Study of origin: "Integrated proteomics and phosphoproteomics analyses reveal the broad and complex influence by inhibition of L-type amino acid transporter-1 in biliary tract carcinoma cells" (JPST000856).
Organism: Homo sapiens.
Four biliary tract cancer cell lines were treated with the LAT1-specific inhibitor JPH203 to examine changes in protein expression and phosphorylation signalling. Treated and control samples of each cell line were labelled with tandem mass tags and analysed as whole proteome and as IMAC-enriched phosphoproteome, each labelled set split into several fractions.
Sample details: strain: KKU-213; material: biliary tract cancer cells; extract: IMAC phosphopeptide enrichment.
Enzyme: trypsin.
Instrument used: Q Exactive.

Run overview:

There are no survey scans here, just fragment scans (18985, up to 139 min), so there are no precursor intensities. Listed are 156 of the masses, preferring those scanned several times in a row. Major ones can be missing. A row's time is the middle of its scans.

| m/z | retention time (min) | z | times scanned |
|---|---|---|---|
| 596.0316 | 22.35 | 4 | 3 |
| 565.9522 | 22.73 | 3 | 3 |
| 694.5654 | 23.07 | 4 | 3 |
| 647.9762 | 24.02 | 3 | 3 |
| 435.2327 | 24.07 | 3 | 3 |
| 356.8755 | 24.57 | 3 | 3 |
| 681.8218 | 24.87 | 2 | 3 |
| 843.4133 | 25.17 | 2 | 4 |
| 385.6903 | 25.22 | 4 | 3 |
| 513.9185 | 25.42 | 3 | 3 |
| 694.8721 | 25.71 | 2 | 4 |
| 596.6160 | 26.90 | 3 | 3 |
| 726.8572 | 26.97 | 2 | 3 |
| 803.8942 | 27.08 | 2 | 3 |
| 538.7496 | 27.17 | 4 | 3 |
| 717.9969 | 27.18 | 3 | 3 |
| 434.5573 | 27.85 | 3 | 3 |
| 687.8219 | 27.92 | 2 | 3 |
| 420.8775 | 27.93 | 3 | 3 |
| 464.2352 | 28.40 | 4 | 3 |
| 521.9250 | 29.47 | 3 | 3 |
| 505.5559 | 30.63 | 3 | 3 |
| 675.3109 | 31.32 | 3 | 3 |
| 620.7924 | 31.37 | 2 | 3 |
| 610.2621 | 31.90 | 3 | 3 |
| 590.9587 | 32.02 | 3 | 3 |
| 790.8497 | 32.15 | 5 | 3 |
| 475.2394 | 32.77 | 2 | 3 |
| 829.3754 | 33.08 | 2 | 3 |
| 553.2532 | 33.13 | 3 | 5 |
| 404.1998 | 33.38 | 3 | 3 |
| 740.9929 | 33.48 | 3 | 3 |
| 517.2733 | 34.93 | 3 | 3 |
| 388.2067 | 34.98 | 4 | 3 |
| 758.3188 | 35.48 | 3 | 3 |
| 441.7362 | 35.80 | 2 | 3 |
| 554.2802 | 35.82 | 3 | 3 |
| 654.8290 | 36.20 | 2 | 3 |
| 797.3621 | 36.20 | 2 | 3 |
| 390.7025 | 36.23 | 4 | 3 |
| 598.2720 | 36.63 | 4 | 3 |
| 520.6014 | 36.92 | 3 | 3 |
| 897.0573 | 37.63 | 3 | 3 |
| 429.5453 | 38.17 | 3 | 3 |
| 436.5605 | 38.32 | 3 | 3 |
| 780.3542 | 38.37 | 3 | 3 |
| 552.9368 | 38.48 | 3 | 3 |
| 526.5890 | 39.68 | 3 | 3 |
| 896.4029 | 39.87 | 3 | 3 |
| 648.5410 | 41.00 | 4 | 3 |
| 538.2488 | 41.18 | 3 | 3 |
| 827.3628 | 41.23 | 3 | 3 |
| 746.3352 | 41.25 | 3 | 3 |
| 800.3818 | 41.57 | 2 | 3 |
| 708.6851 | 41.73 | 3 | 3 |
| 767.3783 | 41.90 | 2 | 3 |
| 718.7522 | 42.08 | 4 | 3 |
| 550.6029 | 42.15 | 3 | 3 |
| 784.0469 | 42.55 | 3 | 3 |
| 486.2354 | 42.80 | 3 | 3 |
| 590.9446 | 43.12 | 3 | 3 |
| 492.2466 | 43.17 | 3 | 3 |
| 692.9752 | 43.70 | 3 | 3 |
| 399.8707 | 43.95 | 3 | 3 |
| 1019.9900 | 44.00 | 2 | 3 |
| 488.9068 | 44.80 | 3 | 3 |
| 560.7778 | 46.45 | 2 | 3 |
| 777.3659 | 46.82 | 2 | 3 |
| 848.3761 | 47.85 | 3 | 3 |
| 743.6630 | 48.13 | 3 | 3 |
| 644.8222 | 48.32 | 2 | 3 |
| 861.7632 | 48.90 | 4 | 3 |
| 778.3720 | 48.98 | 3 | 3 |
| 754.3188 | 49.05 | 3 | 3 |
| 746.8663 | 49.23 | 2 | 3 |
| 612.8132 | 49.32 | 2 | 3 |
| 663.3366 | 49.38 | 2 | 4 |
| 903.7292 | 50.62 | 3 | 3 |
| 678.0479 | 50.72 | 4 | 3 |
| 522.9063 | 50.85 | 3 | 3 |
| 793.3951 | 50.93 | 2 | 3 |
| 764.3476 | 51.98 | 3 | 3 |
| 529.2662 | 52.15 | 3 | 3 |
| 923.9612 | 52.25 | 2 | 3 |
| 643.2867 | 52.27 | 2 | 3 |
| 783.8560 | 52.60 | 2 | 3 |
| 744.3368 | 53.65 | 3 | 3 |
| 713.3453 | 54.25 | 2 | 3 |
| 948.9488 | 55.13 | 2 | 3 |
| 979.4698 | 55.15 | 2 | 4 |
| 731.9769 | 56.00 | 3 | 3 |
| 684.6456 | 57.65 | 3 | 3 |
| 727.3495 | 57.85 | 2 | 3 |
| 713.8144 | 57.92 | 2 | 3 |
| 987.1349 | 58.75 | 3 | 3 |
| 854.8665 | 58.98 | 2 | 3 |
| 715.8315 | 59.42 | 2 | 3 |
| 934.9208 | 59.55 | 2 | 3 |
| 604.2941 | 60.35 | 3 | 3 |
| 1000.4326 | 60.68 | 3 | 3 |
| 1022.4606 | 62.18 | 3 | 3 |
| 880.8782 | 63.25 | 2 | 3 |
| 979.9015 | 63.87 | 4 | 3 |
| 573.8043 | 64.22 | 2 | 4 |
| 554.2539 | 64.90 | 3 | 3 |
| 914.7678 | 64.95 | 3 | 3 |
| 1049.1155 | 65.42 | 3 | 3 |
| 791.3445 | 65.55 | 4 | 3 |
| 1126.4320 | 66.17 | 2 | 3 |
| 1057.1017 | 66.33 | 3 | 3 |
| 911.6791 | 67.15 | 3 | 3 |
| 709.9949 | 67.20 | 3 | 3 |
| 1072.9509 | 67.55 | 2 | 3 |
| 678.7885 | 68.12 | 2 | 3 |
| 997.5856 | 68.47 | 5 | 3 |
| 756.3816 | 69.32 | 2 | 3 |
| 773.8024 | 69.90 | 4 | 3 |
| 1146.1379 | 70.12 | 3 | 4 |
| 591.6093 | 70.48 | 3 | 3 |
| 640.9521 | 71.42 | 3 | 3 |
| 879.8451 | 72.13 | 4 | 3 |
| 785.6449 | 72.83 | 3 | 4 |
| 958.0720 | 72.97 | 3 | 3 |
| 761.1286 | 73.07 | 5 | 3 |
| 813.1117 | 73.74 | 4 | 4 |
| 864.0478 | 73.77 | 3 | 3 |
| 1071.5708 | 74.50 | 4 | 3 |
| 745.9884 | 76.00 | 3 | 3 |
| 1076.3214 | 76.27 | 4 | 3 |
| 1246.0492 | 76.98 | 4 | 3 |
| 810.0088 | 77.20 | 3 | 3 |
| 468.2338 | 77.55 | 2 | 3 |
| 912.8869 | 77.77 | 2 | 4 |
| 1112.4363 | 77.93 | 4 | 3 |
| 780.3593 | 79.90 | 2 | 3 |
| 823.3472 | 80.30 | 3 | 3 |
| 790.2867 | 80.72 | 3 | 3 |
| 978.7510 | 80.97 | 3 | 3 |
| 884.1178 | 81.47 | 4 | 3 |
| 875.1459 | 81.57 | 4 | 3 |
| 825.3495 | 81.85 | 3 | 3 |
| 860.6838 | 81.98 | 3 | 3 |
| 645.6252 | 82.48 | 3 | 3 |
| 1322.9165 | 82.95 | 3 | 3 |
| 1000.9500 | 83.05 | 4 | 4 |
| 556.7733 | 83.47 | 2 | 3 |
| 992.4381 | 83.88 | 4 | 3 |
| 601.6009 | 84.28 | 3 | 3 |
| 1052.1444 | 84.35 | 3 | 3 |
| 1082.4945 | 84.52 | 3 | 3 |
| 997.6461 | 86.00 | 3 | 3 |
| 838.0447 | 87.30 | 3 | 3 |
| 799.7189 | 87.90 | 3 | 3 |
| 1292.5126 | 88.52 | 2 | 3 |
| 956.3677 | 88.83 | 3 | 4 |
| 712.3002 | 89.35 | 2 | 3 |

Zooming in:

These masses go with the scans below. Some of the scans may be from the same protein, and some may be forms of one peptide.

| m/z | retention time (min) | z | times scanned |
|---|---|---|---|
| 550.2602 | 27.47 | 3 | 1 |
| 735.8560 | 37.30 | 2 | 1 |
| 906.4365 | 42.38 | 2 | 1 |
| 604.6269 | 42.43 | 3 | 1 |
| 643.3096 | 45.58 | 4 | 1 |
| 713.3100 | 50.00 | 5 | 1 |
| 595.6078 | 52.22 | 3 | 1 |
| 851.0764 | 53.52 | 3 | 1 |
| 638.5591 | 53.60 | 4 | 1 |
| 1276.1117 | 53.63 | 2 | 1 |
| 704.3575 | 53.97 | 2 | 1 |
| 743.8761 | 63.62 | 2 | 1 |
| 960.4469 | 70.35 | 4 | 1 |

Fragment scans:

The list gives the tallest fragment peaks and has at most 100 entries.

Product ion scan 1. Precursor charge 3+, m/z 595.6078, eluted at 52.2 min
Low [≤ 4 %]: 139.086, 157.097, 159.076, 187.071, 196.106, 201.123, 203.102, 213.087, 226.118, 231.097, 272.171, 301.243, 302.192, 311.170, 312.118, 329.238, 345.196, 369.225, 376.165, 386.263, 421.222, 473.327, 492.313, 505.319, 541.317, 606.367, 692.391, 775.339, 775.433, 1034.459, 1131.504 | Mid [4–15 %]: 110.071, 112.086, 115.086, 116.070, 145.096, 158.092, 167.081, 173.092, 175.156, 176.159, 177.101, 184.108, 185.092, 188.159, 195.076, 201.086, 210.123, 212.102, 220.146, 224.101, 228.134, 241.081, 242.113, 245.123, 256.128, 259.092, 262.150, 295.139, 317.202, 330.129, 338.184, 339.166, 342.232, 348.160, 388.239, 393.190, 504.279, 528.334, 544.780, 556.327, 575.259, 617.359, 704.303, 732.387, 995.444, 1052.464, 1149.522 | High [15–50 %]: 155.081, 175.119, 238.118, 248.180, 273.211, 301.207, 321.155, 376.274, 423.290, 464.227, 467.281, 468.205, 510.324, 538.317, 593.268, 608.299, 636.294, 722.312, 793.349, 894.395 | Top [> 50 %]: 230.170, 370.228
Shortlist: {"[+229.1629]-AS[+79.9663]PAPGTTAEEAMSR": "almost certain, 99%"}
Source protein: Large proline-rich protein BAG6 (BAG6, P46379)
Matched peaks: immonium R-NH3 at 112.086, TA-CO internal at 145.096, PG internal at 155.081, y_1-NH3 at 158.092, GT internal at 159.076, TA internal at 173.092, y_1 at 175.119, TT-H2O internal at 185.092, AE internal at 201.086, TT internal at 203.102, y_4-NH3++ at 224.101, APG internal at 226.118, cleaved tag at 230.170, EE-CO internal at 231.097, PGT-H2O internal at 238.118, EE-H2O internal at 241.081, y_2-NH3 at 245.123, PGT internal at 256.128, EE internal at 259.092, y_2 at 262.150, a_1 at 273.211, b_1 at 301.207, AEE-H2O internal at 312.118, AEE internal at 330.129, b_2-H3PO4 at 370.228, y_3-NH3 at 376.165, y_3 at 393.190, y_4 at 464.227, b_3-H3PO4 at 467.281, b_2 at 468.205, b_4-H3PO4 at 538.317, y_11++ at 575.259, y_5 at 593.268, a_4 at 608.299, b_4 at 636.294, b_6-H3PO4 at 692.391, y_6-H2O at 704.303, y_6 at 722.312, y_7-H2O at 775.339, y_7 at 793.349, y_8 at 894.395, y_9 at 995.444, y_10-H2O at 1034.459, y_10 at 1052.464, y_11-H2O at 1131.504, y_11 at 1149.522

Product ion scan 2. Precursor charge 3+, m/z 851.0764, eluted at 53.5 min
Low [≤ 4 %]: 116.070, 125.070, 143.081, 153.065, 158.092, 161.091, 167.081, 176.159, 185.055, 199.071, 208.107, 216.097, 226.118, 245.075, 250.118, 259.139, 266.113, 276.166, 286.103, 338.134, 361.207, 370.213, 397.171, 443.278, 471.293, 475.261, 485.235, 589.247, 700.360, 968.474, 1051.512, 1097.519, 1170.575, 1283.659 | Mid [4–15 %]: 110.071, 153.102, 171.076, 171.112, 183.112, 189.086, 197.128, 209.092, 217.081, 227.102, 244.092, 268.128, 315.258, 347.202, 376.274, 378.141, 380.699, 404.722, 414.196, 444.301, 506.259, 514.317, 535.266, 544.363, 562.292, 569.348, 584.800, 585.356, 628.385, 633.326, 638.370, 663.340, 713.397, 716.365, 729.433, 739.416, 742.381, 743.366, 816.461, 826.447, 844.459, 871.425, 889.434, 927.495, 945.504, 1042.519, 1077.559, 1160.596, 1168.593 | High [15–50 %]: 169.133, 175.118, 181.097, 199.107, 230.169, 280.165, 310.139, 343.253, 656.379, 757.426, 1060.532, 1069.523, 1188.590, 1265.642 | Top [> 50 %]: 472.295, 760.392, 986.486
Shortlist: {"[+229.1629]-LEPSTSTDQPVT[+79.9663]PEPTSQATR": "almost certain, 99%"}
Source protein: Mediator of DNA damage checkpoint protein 1 (MDC1, Q14676)
Matched peaks: y_1-NH3 at 158.092, ST-CO internal at 161.091, PV-CO internal at 169.133, ST-H2O internal at 171.076, PT-CO internal at 171.112, y_1 at 175.118, PT-H2O internal at 181.097, ST internal at 189.086, PV internal at 197.128, TD-H2O internal at 199.071, PT internal at 199.107, EP-H2O internal at 209.092, SQ internal at 216.097, TD internal at 217.081, QP internal at 226.118, EP internal at 227.102, cleaved tag at 230.169, DQ internal at 244.092, y_2-NH3 at 259.139, y_2 at 276.166, a_1 at 315.258, b_1 at 343.253, y_3 at 347.202, PVT[+79.9663] internal at 378.141, y_7++ at 380.699, PTSQ internal at 414.196, a_2 at 444.301, b_2 at 472.295, y_4 at 475.261, y_9-NH3++ at 485.235, y_10-H3PO4++ at 535.266, y_5 at 562.292, b_3 at 569.348, y_11-H3PO4++ at 584.800, PSTSTD internal at 589.247, a_4 at 628.385, y_12-H3PO4++ at 633.326, b_4-H2O at 638.370, b_4 at 656.379, y_6 at 663.340, a_5 at 729.433, b_5-H2O at 739.416, y_7-H2O at 742.381, y_7-NH3 at 743.366, b_5 at 757.426, y_7 at 760.392, a_6 at 816.461, b_6-H2O at 826.447, b_6 at 844.459, y_8-H2O at 871.425, y_8 at 889.434, b_7-H2O at 927.495, b_7 at 945.504, y_9-H2O at 968.474, y_9 at 986.486, b_8-H2O at 1042.519, b_8 at 1060.532, y_10-H3PO4 at 1069.523, a_9 at 1160.596, y_11-H3PO4 at 1168.593, b_9-H2O at 1170.575, b_9 at 1188.590, y_12-H3PO4 at 1265.642

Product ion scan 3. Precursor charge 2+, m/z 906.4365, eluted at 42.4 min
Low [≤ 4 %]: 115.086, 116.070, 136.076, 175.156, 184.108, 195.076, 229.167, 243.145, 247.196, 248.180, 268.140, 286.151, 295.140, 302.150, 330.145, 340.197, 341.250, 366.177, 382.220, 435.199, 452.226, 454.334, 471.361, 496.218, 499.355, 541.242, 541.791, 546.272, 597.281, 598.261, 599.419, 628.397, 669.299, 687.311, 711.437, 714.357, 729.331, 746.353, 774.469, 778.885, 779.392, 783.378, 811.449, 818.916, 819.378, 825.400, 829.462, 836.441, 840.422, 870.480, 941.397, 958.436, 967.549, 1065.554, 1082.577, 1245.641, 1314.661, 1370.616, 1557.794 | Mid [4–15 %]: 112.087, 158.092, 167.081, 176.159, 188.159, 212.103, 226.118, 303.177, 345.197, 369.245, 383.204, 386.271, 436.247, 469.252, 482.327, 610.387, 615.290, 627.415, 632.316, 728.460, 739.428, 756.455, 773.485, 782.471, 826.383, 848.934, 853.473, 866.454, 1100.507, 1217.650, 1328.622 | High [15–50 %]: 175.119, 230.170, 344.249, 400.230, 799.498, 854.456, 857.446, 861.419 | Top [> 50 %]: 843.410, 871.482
Shortlist: {"[+229.1629]-RLQEDPNYS[+79.9663]PQR": "almost certain, 99%"}
Source protein: Large proline-rich protein BAG6 (BAG6, P46379)
Matched peaks: immonium R-NH3 at 112.087, immonium Y at 136.076, y_1-NH3 at 158.092, y_1 at 175.119, PN-CO internal at 184.108, PN internal at 212.103, PQ internal at 226.118, cleaved tag at 230.170, y_2-NH3 at 286.151, y_2 at 303.177, y_3-H2O at 382.220, y_3-NH3 at 383.204, b_1 at 386.271, y_3 at 400.230, y_4-H3PO4 at 469.252, a_2 at 471.361, b_2-NH3 at 482.327, b_2 at 499.355, b_7++ at 541.791, a_3 at 599.419, b_3-NH3 at 610.387, b_3 at 627.415, y_5-H3PO4 at 632.316, a_4 at 728.460, b_4-NH3 at 739.428, y_6-H3PO4 at 746.353, b_4 at 756.455, b_11++ at 819.378, y_7-H3PO4 at 843.410, b_5-H2O at 853.473, b_5-NH3 at 854.456, parent-H3PO4++ at 857.446, b_5 at 871.482, y_8-H3PO4 at 958.436, b_7-NH3 at 1065.554, b_7 at 1082.577, a_8 at 1217.650, b_8 at 1245.641, b_9-H3PO4 at 1314.661, y_11-H3PO4 at 1328.622

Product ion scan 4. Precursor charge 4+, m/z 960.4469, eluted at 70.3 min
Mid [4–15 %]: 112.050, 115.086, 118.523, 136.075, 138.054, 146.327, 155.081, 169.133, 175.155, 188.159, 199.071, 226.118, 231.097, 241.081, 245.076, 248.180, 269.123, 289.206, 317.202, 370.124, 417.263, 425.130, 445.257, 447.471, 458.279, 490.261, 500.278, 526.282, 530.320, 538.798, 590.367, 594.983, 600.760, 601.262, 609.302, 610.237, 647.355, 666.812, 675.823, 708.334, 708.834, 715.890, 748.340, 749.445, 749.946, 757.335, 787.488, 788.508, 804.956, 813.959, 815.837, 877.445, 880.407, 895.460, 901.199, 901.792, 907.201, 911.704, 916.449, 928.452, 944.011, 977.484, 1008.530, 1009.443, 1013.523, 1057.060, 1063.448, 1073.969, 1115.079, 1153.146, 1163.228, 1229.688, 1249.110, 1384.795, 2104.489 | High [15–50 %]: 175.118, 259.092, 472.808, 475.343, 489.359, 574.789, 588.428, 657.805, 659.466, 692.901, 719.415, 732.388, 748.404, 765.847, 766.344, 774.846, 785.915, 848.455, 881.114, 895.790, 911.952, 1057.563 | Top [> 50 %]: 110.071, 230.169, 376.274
Shortlist: {"[+229.1629]-SQTTTERDS[+79.9663]DT[+79.9663]DVEEEELPVEN[+0.9840]REAVLK[+229.1629]": "highly likely, 90%"}
Source protein: Mediator of DNA damage checkpoint protein 1 (MDC1, Q14676)
Matched peaks: cleaved tag at 230.169, a_1 at 289.206, b_1 at 317.202, y_1 at 376.274, a_2 at 417.263, b_2 at 445.257, y_6++ at 472.808, y_2 at 489.359, y_7++ at 530.320, b_8++ at 574.789, y_3 at 588.428, b_9-H3PO4++ at 609.302, b_4 at 647.355, y_4 at 659.466, b_10-H3PO4++ at 666.812, y_10++ at 692.901, b_5 at 748.404, y_11++ at 749.445, y_11++ isotope at 749.946, y_5 at 788.508, y_12-H2O++ at 804.956, y_12++ at 813.959, b_6 at 877.445, y_16++ at 1057.060, y_16++ isotope at 1057.563, y_10 at 1384.795

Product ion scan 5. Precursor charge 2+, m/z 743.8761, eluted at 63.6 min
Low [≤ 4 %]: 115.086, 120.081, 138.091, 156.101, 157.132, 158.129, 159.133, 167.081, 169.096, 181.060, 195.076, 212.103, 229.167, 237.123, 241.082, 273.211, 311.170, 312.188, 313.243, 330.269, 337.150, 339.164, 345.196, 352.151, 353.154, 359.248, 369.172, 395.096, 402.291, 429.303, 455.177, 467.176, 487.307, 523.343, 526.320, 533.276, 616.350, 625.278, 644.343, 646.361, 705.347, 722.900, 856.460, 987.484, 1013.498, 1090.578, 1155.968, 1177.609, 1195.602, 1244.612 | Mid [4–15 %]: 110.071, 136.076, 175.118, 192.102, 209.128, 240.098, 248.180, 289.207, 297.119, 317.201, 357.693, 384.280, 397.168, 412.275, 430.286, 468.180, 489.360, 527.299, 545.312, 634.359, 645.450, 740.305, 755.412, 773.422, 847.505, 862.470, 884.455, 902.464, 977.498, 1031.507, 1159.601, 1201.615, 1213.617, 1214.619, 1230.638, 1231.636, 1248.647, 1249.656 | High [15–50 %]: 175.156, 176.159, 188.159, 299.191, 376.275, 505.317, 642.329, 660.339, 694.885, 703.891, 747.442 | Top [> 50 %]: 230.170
Shortlist: {"[+229.1629]-S[+79.9663]IDDLEEK[+229.1629]": "almost certain, 99%"}
Source protein: Isoform 2 of Tropomyosin alpha-1 chain (TPM1, P09493-2) (or a close relative)
Matched peaks: cleaved tag at 230.170, y_1-NH3 at 359.248, a_1 at 369.172, y_1 at 376.275, b_1 at 397.168, b_2-H3PO4 at 412.275, y_2-H2O at 487.307, y_2 at 505.317, b_3-H3PO4 at 527.299, y_3-H2O at 616.350, b_3 at 625.278, y_3 at 634.359, b_4-H3PO4 at 642.329, parent-H3PO4++ at 694.885, b_4 at 740.305, y_4 at 747.442, b_5-H3PO4 at 755.412, y_5 at 862.470, b_6-H3PO4 at 884.455, y_6 at 977.498, b_7-H3PO4 at 1013.498, y_7 at 1090.578

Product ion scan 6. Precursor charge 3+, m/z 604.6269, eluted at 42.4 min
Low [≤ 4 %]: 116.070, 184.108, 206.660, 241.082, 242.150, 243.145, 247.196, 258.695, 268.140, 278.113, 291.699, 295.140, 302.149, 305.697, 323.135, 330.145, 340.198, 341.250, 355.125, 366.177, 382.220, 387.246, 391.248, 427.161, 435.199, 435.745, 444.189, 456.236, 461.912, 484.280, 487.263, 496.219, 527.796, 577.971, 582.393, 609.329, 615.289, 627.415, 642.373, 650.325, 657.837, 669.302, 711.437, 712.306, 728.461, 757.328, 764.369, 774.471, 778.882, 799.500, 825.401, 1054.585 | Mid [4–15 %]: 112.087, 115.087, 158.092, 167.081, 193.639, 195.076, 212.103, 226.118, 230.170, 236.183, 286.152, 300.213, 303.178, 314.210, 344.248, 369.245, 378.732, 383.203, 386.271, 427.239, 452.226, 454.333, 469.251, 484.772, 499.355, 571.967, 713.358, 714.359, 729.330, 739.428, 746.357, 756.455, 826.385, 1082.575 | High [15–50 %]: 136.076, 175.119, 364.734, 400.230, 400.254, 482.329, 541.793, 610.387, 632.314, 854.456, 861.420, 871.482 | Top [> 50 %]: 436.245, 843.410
Same neutral mass as scan 3, at another charge and at about the same time. Shared peaks include that scan's b_3, b_4, b_5, b_7, b_7++, y_1, y_2 and y_3.
Shortlist: {"[+229.1629]-RLQEDPNYS[+79.9663]PQR": "almost certain, 99%"}
Source protein: Large proline-rich protein BAG6 (BAG6, P46379)
Matched peaks: immonium R-NH3 at 112.087, immonium Y at 136.076, y_1-NH3 at 158.092, y_1 at 175.119, PN-CO internal at 184.108, b_1++ at 193.639, PN internal at 212.103, PQ internal at 226.118, cleaved tag at 230.170, LQ internal at 242.150, NY internal at 278.113, y_2-NH3 at 286.152, y_2 at 303.178, b_3-NH3++ at 305.697, b_3++ at 314.210, b_4++ at 378.732, y_3-H2O at 382.220, y_3-NH3 at 383.203, b_1 at 386.271, y_3 at 400.230, b_5-H2O++ at 427.239, b_5++ at 436.245, y_4-H3PO4 at 469.251, b_2-NH3 at 482.329, b_6++ at 484.772, b_2 at 499.355, b_7++ at 541.793, parent-H3PO4+++ at 571.967, b_3-NH3 at 610.387, b_3 at 627.415, y_5-H3PO4 at 632.314, b_9-H3PO4++ at 657.837, a_4 at 728.461, b_4-NH3 at 739.428, y_6-H3PO4 at 746.357, b_4 at 756.455, y_7-H3PO4 at 843.410, b_5-NH3 at 854.456, b_5 at 871.482, a_7 at 1054.585, b_7 at 1082.575

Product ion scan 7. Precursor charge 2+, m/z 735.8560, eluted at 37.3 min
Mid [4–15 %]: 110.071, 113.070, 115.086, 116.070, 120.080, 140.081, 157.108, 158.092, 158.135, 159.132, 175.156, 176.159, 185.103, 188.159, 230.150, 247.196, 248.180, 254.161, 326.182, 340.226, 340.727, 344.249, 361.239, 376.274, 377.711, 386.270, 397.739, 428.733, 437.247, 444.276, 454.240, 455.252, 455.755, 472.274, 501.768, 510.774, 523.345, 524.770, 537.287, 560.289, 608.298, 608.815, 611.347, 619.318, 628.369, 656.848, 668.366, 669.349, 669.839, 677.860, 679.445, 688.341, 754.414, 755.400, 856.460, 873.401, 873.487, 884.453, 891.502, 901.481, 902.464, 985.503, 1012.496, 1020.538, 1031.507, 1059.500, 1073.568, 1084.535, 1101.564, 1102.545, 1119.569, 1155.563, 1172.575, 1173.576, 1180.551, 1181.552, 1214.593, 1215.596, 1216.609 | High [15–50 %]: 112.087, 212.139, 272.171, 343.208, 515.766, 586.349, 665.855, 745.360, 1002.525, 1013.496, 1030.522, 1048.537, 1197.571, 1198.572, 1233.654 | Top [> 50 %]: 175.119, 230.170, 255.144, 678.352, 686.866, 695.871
Shortlist: {"[+229.1629]-NQRGS[+79.9663]FEAPR": "almost certain, 99%"}
Source protein: LIM domain-containing protein ajuba (AJUBA, Q96IF1)
Matched peaks: immonium R-NH3 at 112.087, immonium F at 120.080, y_1-H2O at 157.108, y_1-NH3 at 158.092, y_1 at 175.119, cleaved tag at 230.170, y_2-H2O at 254.161, y_2-NH3 at 255.144, y_2 at 272.171, y_3-NH3 at 326.182, y_3 at 343.208, b_5-H3PO4++ at 377.711, a_2 at 444.276, y_4-H2O at 454.240, b_2 at 472.274, b_7-H3PO4++ at 515.766, b_3-NH3 at 611.347, y_5 at 619.318, b_3 at 628.369, b_4-NH3 at 668.366, parent-H3PO4++ at 686.866, y_6-H3PO4 at 688.341, y_7-H3PO4 at 745.360, b_5-H3PO4 at 754.414, b_6-H3PO4 at 901.481, b_7-H3PO4 at 1030.522, b_8-H3PO4 at 1101.564

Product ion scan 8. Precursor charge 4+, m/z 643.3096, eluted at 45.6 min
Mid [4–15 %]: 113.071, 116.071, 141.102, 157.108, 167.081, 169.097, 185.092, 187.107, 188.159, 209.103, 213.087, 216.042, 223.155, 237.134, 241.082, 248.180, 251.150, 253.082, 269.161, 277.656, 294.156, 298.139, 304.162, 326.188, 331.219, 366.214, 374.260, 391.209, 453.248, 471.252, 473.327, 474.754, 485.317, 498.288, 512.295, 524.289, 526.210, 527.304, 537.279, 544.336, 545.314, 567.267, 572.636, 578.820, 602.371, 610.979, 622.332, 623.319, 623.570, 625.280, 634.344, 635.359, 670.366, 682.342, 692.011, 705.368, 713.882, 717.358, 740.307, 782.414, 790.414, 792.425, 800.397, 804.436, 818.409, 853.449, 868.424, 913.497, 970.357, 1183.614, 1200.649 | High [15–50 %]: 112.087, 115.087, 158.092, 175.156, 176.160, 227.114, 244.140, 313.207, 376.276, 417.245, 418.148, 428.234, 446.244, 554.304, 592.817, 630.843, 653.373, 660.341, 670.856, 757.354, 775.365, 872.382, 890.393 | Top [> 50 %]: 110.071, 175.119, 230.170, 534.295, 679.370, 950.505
Shortlist: {"[+229.1629]-TDVDDDS[+79.9663]RPPGRPAEVHLER": "highly likely, 95%"}
Source protein: Mediator of DNA damage checkpoint protein 1 (MDC1, Q14676)
Matched peaks: immonium H at 110.071, immonium R-NH3 at 112.087, PA-CO internal at 141.102, y_1-H2O at 157.108, y_1-NH3 at 158.092, PA internal at 169.097, y_1 at 175.119, HL-CO internal at 223.155, cleaved tag at 230.170, VH internal at 237.134, HL internal at 251.150, y_4++ at 277.656, PAE internal at 298.139, y_2 at 304.162, b_1 at 331.219, y_3 at 417.245, b_2-H2O at 428.234, b_2 at 446.244, y_12+++ at 453.248, b_3-H2O at 527.304, y_4-NH3 at 537.279, b_3 at 545.314, y_4 at 554.304, y_11-NH3++ at 622.332, y_11++ at 630.843, y_5-H2O at 635.359, y_5 at 653.373, b_4 at 660.341, y_12-H2O++ at 670.366, y_12-NH3++ at 670.856, y_12++ at 679.370, b_5-H2O at 757.354, b_5 at 775.365, y_6 at 782.414, y_7 at 853.449, b_6-H2O at 872.382, b_6 at 890.393, y_8 at 950.505

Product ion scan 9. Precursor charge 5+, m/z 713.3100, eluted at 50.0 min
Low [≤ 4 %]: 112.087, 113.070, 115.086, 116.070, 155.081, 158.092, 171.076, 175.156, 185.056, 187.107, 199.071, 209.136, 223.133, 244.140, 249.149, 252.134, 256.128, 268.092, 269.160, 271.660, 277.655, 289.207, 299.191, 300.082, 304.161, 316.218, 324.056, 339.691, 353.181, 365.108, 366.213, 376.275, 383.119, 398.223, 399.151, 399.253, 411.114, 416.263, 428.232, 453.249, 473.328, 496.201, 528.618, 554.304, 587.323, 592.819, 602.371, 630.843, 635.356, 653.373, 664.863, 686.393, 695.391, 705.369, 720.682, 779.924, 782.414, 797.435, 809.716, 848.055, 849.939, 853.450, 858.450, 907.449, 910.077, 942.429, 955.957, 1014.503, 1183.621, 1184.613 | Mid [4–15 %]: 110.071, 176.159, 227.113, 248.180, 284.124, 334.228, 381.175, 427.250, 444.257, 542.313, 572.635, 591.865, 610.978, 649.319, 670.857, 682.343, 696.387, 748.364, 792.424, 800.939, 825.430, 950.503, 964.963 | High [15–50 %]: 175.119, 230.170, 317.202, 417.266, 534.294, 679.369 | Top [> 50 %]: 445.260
Against scan 8, this peptide measures about 992.30 Da heavier. The peaks in common include that scan's y_4++, y_5, y_6, y_7, y_8, y_11++, y_12++ and y_12+++.
Shortlist: {"[+229.1629]-SQPPGEDS[+79.9663]DT[+79.9663]DVDDDSRPPGRPAEVHLER": "almost certain, 98%"}
Source protein: Mediator of DNA damage checkpoint protein 1 (MDC1, Q14676)
Matched peaks: immonium H at 110.071, immonium R-NH3 at 112.087, PG internal at 155.081, y_1-NH3 at 158.092, y_1 at 175.119, cleaved tag at 230.170, SR internal at 244.140, PPG internal at 252.134, y_4++ at 277.655, PGE internal at 284.124, a_1 at 289.207, y_2 at 304.161, b_1 at 317.202, PPGE internal at 381.175, PGED internal at 399.151, a_2 at 417.266, b_2-H2O at 427.250, b_2-NH3 at 428.232, b_2 at 445.260, y_12+++ at 453.249, PPGED internal at 496.201, y_14+++ at 534.294, b_3 at 542.313, y_4 at 554.304, y_15+++ at 572.635, y_16+++ at 610.978, y_11++ at 630.843, y_5-H2O at 635.356, y_17+++ at 649.319, y_5 at 653.373, y_12-NH3++ at 670.857, y_12++ at 679.369, y_18+++ at 682.343, b_5 at 696.387, y_19+++ at 720.682, y_6 at 782.414, y_14-NH3++ at 792.424, a_6 at 797.435, y_14++ at 800.939, b_6 at 825.430, y_15-NH3++ at 849.939, y_7 at 853.450, y_15++ at 858.450, y_16-NH3++ at 907.449, y_8 at 950.503, y_17-NH3++ at 964.963, y_18-NH3++ at 1014.503

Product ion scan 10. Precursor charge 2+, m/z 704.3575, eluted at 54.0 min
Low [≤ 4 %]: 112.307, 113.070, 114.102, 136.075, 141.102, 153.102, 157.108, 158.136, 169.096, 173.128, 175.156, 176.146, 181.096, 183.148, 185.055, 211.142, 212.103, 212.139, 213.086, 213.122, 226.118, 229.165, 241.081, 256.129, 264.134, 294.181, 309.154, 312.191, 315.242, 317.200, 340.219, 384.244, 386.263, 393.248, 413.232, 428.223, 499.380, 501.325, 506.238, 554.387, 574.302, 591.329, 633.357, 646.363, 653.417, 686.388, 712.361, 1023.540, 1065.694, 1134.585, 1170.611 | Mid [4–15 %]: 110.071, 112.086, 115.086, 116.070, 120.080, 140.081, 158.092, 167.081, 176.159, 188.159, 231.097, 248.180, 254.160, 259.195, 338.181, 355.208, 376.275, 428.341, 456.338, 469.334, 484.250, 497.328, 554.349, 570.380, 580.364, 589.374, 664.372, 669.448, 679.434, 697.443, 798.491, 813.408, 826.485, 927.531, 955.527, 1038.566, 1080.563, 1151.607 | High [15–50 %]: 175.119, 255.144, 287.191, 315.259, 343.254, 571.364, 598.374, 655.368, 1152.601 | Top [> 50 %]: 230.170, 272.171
Shortlist: {"[+229.1629]-GPLTVEET[+79.9663]PR": "almost certain, 99%"}
Source protein: Mediator of DNA damage checkpoint protein 1 (MDC1, Q14676)
Matched peaks: immonium R-NH3 at 112.086, y_1-H2O at 157.108, y_1-NH3 at 158.092, y_1 at 175.119, cleaved tag at 230.170, y_2-H2O at 254.160, y_2-NH3 at 255.144, a_1 at 259.195, y_2 at 272.171, b_1 at 287.191, PLT-H2O internal at 294.181, PLT internal at 312.191, y_3-H3PO4 at 355.208, b_2 at 384.244, a_3 at 469.334, y_4-H3PO4 at 484.250, b_3 at 497.328, a_4 at 570.380, b_4-H2O at 580.364, b_4 at 598.374, parent-H3PO4++ at 655.368, a_5 at 669.448, b_5-H2O at 679.434, b_5 at 697.443, y_6-H3PO4 at 712.361, a_6 at 798.491, y_7-H3PO4 at 813.408, b_6 at 826.485, a_7 at 927.531, b_7 at 955.527, y_9-H3PO4 at 1023.540, b_8-H3PO4 at 1038.566

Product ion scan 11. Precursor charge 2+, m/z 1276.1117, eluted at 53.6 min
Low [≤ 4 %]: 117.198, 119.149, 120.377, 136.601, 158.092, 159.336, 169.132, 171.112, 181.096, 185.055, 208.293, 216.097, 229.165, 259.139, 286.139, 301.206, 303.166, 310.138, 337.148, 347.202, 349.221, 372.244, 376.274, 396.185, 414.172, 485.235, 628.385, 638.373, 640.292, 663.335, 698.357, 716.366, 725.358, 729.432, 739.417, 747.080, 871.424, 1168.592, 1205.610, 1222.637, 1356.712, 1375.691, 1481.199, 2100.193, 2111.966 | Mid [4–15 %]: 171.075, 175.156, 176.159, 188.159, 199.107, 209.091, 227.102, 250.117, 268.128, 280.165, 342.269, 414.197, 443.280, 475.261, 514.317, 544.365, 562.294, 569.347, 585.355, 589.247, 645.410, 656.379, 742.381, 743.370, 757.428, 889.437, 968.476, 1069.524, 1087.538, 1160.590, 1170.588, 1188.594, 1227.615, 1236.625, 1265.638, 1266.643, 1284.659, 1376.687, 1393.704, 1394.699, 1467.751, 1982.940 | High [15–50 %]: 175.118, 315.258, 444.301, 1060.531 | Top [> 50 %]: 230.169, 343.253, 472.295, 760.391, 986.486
The same neutral mass as scan 2, in a different charge state and at about the same time. The peaks in common include that scan's y_1, y_3, y_4, y_5, y_6, y_7, y_8 and y_9.
Shortlist: {"[+229.1629]-LEPSTSTDQPVT[+79.9663]PEPTSQATR": "almost certain, 99%"}
Source protein: Mediator of DNA damage checkpoint protein 1 (MDC1, Q14676)
Matched peaks: y_1-NH3 at 158.092, PT-CO internal at 171.112, y_1 at 175.118, PT-H2O internal at 181.096, PT internal at 199.107, EP-H2O internal at 209.091, SQ internal at 216.097, EP internal at 227.102, cleaved tag at 230.169, y_2-NH3 at 259.139, PST-H2O internal at 268.128, PST internal at 286.139, a_1 at 315.258, b_1 at 343.253, y_3 at 347.202, PTSQ internal at 414.197, a_2 at 444.301, b_2 at 472.295, y_4 at 475.261, PTSQA internal at 485.235, y_5 at 562.294, b_3 at 569.347, PSTSTD internal at 589.247, a_4 at 628.385, b_4-H2O at 638.373, PEPTSQ internal at 640.292, b_4 at 656.379, y_6 at 663.335, a_5 at 729.432, b_5-H2O at 739.417, y_7-H2O at 742.381, y_7-NH3 at 743.370, b_5 at 757.428, y_7 at 760.391, y_8-H2O at 871.424, y_8 at 889.437, y_9-H2O at 968.476, y_9 at 986.486, b_8 at 1060.531, y_10-H3PO4 at 1069.524, a_9 at 1160.590, y_11-H3PO4 at 1168.592, b_9-H2O at 1170.588, b_9 at 1188.594, y_12-H3PO4 at 1265.638, y_12-H3PO4 isotope at 1266.643, y_13-H3PO4 at 1393.704, y_13-H3PO4 isotope at 1394.699, b_12-H3PO4 at 1467.751

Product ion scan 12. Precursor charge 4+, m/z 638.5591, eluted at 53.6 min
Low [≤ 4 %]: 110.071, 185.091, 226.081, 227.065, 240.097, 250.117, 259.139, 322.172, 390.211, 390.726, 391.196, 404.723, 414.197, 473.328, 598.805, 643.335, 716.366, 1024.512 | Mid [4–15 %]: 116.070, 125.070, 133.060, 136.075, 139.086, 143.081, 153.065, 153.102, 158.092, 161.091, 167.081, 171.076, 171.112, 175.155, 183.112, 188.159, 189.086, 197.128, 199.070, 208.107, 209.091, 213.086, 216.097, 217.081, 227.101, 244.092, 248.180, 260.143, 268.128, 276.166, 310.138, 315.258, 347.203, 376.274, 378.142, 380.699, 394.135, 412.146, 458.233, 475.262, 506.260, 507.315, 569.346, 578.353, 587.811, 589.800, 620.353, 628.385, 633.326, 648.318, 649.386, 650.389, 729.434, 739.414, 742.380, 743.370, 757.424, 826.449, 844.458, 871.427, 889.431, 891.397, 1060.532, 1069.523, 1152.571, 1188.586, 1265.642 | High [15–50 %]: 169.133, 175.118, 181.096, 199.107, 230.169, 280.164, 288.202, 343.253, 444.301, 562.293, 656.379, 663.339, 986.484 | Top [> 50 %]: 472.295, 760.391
The same neutral mass as scan 2, at another charge and at about the same time. Recurring here: scan 2's y_3, y_4, y_5, y_6, y_7, y_7++, y_8 and y_9.
Shortlist: {"[+229.1629]-LEPSTSTDQPVT[+79.9663]PEPTSQATR": "almost certain, 99%"}
Source protein: Mediator of DNA damage checkpoint protein 1 (MDC1, Q14676)
Matched peaks: y_1-NH3 at 158.092, ST-CO internal at 161.091, PS-H2O internal at 167.081, PV-CO internal at 169.133, ST-H2O internal at 171.076, PT-CO internal at 171.112, y_1 at 175.118, PT-H2O internal at 181.096, PS internal at 185.091, ST internal at 189.086, PV internal at 197.128, TD-H2O internal at 199.070, PT internal at 199.107, EP-H2O internal at 209.091, SQ internal at 216.097, TD internal at 217.081, EP internal at 227.101, cleaved tag at 230.169, DQ internal at 244.092, y_2-NH3 at 259.139, y_2 at 276.166, a_1 at 315.258, b_1 at 343.253, y_3 at 347.203, PVT[+79.9663] internal at 378.142, y_7++ at 380.699, PTSQ internal at 414.197, a_2 at 444.301, y_4-NH3 at 458.233, b_2 at 472.295, y_4 at 475.262, y_5 at 562.293, b_3 at 569.346, a_4 at 628.385, y_12-H3PO4++ at 633.326, b_4 at 656.379, y_6 at 663.339, a_5 at 729.434, b_5-H2O at 739.414, y_7-H2O at 742.380, y_7-NH3 at 743.370, b_5 at 757.424, y_7 at 760.391, b_6-H2O at 826.449, b_6 at 844.458, y_8-H2O at 871.427, y_8 at 889.431, y_9 at 986.484, b_8 at 1060.532, y_10-H3PO4 at 1069.523, b_9 at 1188.586, y_12-H3PO4 at 1265.642

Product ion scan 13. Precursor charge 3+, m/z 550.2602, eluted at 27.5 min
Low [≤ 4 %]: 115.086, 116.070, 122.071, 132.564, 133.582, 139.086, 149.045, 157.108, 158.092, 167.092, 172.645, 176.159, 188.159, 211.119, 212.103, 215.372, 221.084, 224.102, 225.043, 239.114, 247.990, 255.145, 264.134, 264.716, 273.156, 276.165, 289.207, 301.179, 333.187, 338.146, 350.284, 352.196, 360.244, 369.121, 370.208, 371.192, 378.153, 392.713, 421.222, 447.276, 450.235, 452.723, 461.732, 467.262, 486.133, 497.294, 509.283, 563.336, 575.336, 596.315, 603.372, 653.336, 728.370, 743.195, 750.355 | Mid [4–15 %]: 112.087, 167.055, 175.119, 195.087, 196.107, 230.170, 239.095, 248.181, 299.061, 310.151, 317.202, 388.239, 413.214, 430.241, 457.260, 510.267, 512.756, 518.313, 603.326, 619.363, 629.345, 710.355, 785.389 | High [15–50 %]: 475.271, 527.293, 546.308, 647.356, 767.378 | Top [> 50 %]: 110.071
Shortlist: {"[+229.1629]-SASATHGGGS[+79.9663]PPGTR": "almost certain, 99%"}
Source protein: Large proline-rich protein BAG6 (BAG6, P46379)
Matched peaks: immonium H at 110.071, immonium R-NH3 at 112.087, y_1-H2O at 157.108, y_1-NH3 at 158.092, HG-CO internal at 167.092, y_1 at 175.119, HG internal at 195.087, TH-CO internal at 211.119, cleaved tag at 230.170, TH internal at 239.114, y_5-H2O++ at 255.145, y_2 at 276.165, a_1 at 289.207, ATH internal at 310.151, b_1 at 317.202, y_3 at 333.187, a_2 at 360.244, b_2 at 388.239, b_6++ at 392.713, y_4-NH3 at 413.214, b_7++ at 421.222, y_4 at 430.241, a_3 at 447.276, y_10-H3PO4++ at 452.723, b_3-H2O at 457.260, b_3 at 475.271, y_5-H2O at 509.283, y_5-NH3 at 510.267, b_10-H3PO4++ at 512.756, a_4 at 518.313, y_5 at 527.293, b_4 at 546.308, y_6-H3PO4 at 596.315, a_5 at 619.363, b_5-H2O at 629.345, b_5 at 647.356, y_7-H3PO4 at 653.336, y_8-H3PO4 at 710.355, y_9-H3PO4 at 767.378

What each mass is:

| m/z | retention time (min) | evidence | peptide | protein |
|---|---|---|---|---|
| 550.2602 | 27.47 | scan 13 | [+229.1629]-SASATHGGGS[+79.9663]PPGTR | BAG6 |
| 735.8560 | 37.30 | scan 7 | [+229.1629]-NQRGS[+79.9663]FEAPR | AJUBA |
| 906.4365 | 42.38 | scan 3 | [+229.1629]-RLQEDPNYS[+79.9663]PQR | BAG6 |
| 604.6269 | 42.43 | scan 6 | [+229.1629]-RLQEDPNYS[+79.9663]PQR | BAG6 |
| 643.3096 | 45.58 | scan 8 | [+229.1629]-TDVDDDS[+79.9663]RPPGRPAEVHLER | MDC1 |
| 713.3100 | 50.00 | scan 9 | [+229.1629]-SQPPGEDS[+79.9663]DT[+79.9663]DVDDDSRPPGRPAEVHLER | MDC1 |
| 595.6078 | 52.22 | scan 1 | [+229.1629]-AS[+79.9663]PAPGTTAEEAMSR | BAG6 |
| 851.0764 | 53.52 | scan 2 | [+229.1629]-LEPSTSTDQPVT[+79.9663]PEPTSQATR | MDC1 |
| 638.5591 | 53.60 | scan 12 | [+229.1629]-LEPSTSTDQPVT[+79.9663]PEPTSQATR | MDC1 |
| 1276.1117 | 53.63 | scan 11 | [+229.1629]-LEPSTSTDQPVT[+79.9663]PEPTSQATR | MDC1 |
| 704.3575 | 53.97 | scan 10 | [+229.1629]-GPLTVEET[+79.9663]PR | MDC1 |
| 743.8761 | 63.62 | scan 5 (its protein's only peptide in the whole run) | [+229.1629]-S[+79.9663]IDDLEEK[+229.1629] | TPM1 (or a close relative) (rests on one peptide) |
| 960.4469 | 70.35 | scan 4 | [+229.1629]-SQTTTERDS[+79.9663]DT[+79.9663]DVEEEELPVEN[+0.9840]REAVLK[+229.1629] | MDC1 |

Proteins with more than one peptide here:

- Scans 1, 3, 6 and 13: 3 peptides of Large proline-rich protein BAG6 (BAG6, P46379). These scans cover residues 104-118, 972-986 and 1109-1120 of its 1132 residues.
- Scans 2, 4, 8, 9, 10, 11 and 12: 5 peptides of Mediator of DNA damage checkpoint protein 1 (MDC1, Q14676). These scans cover residues 143-152, 292-320, 445-472 and 1414-1434 of its 2089 residues.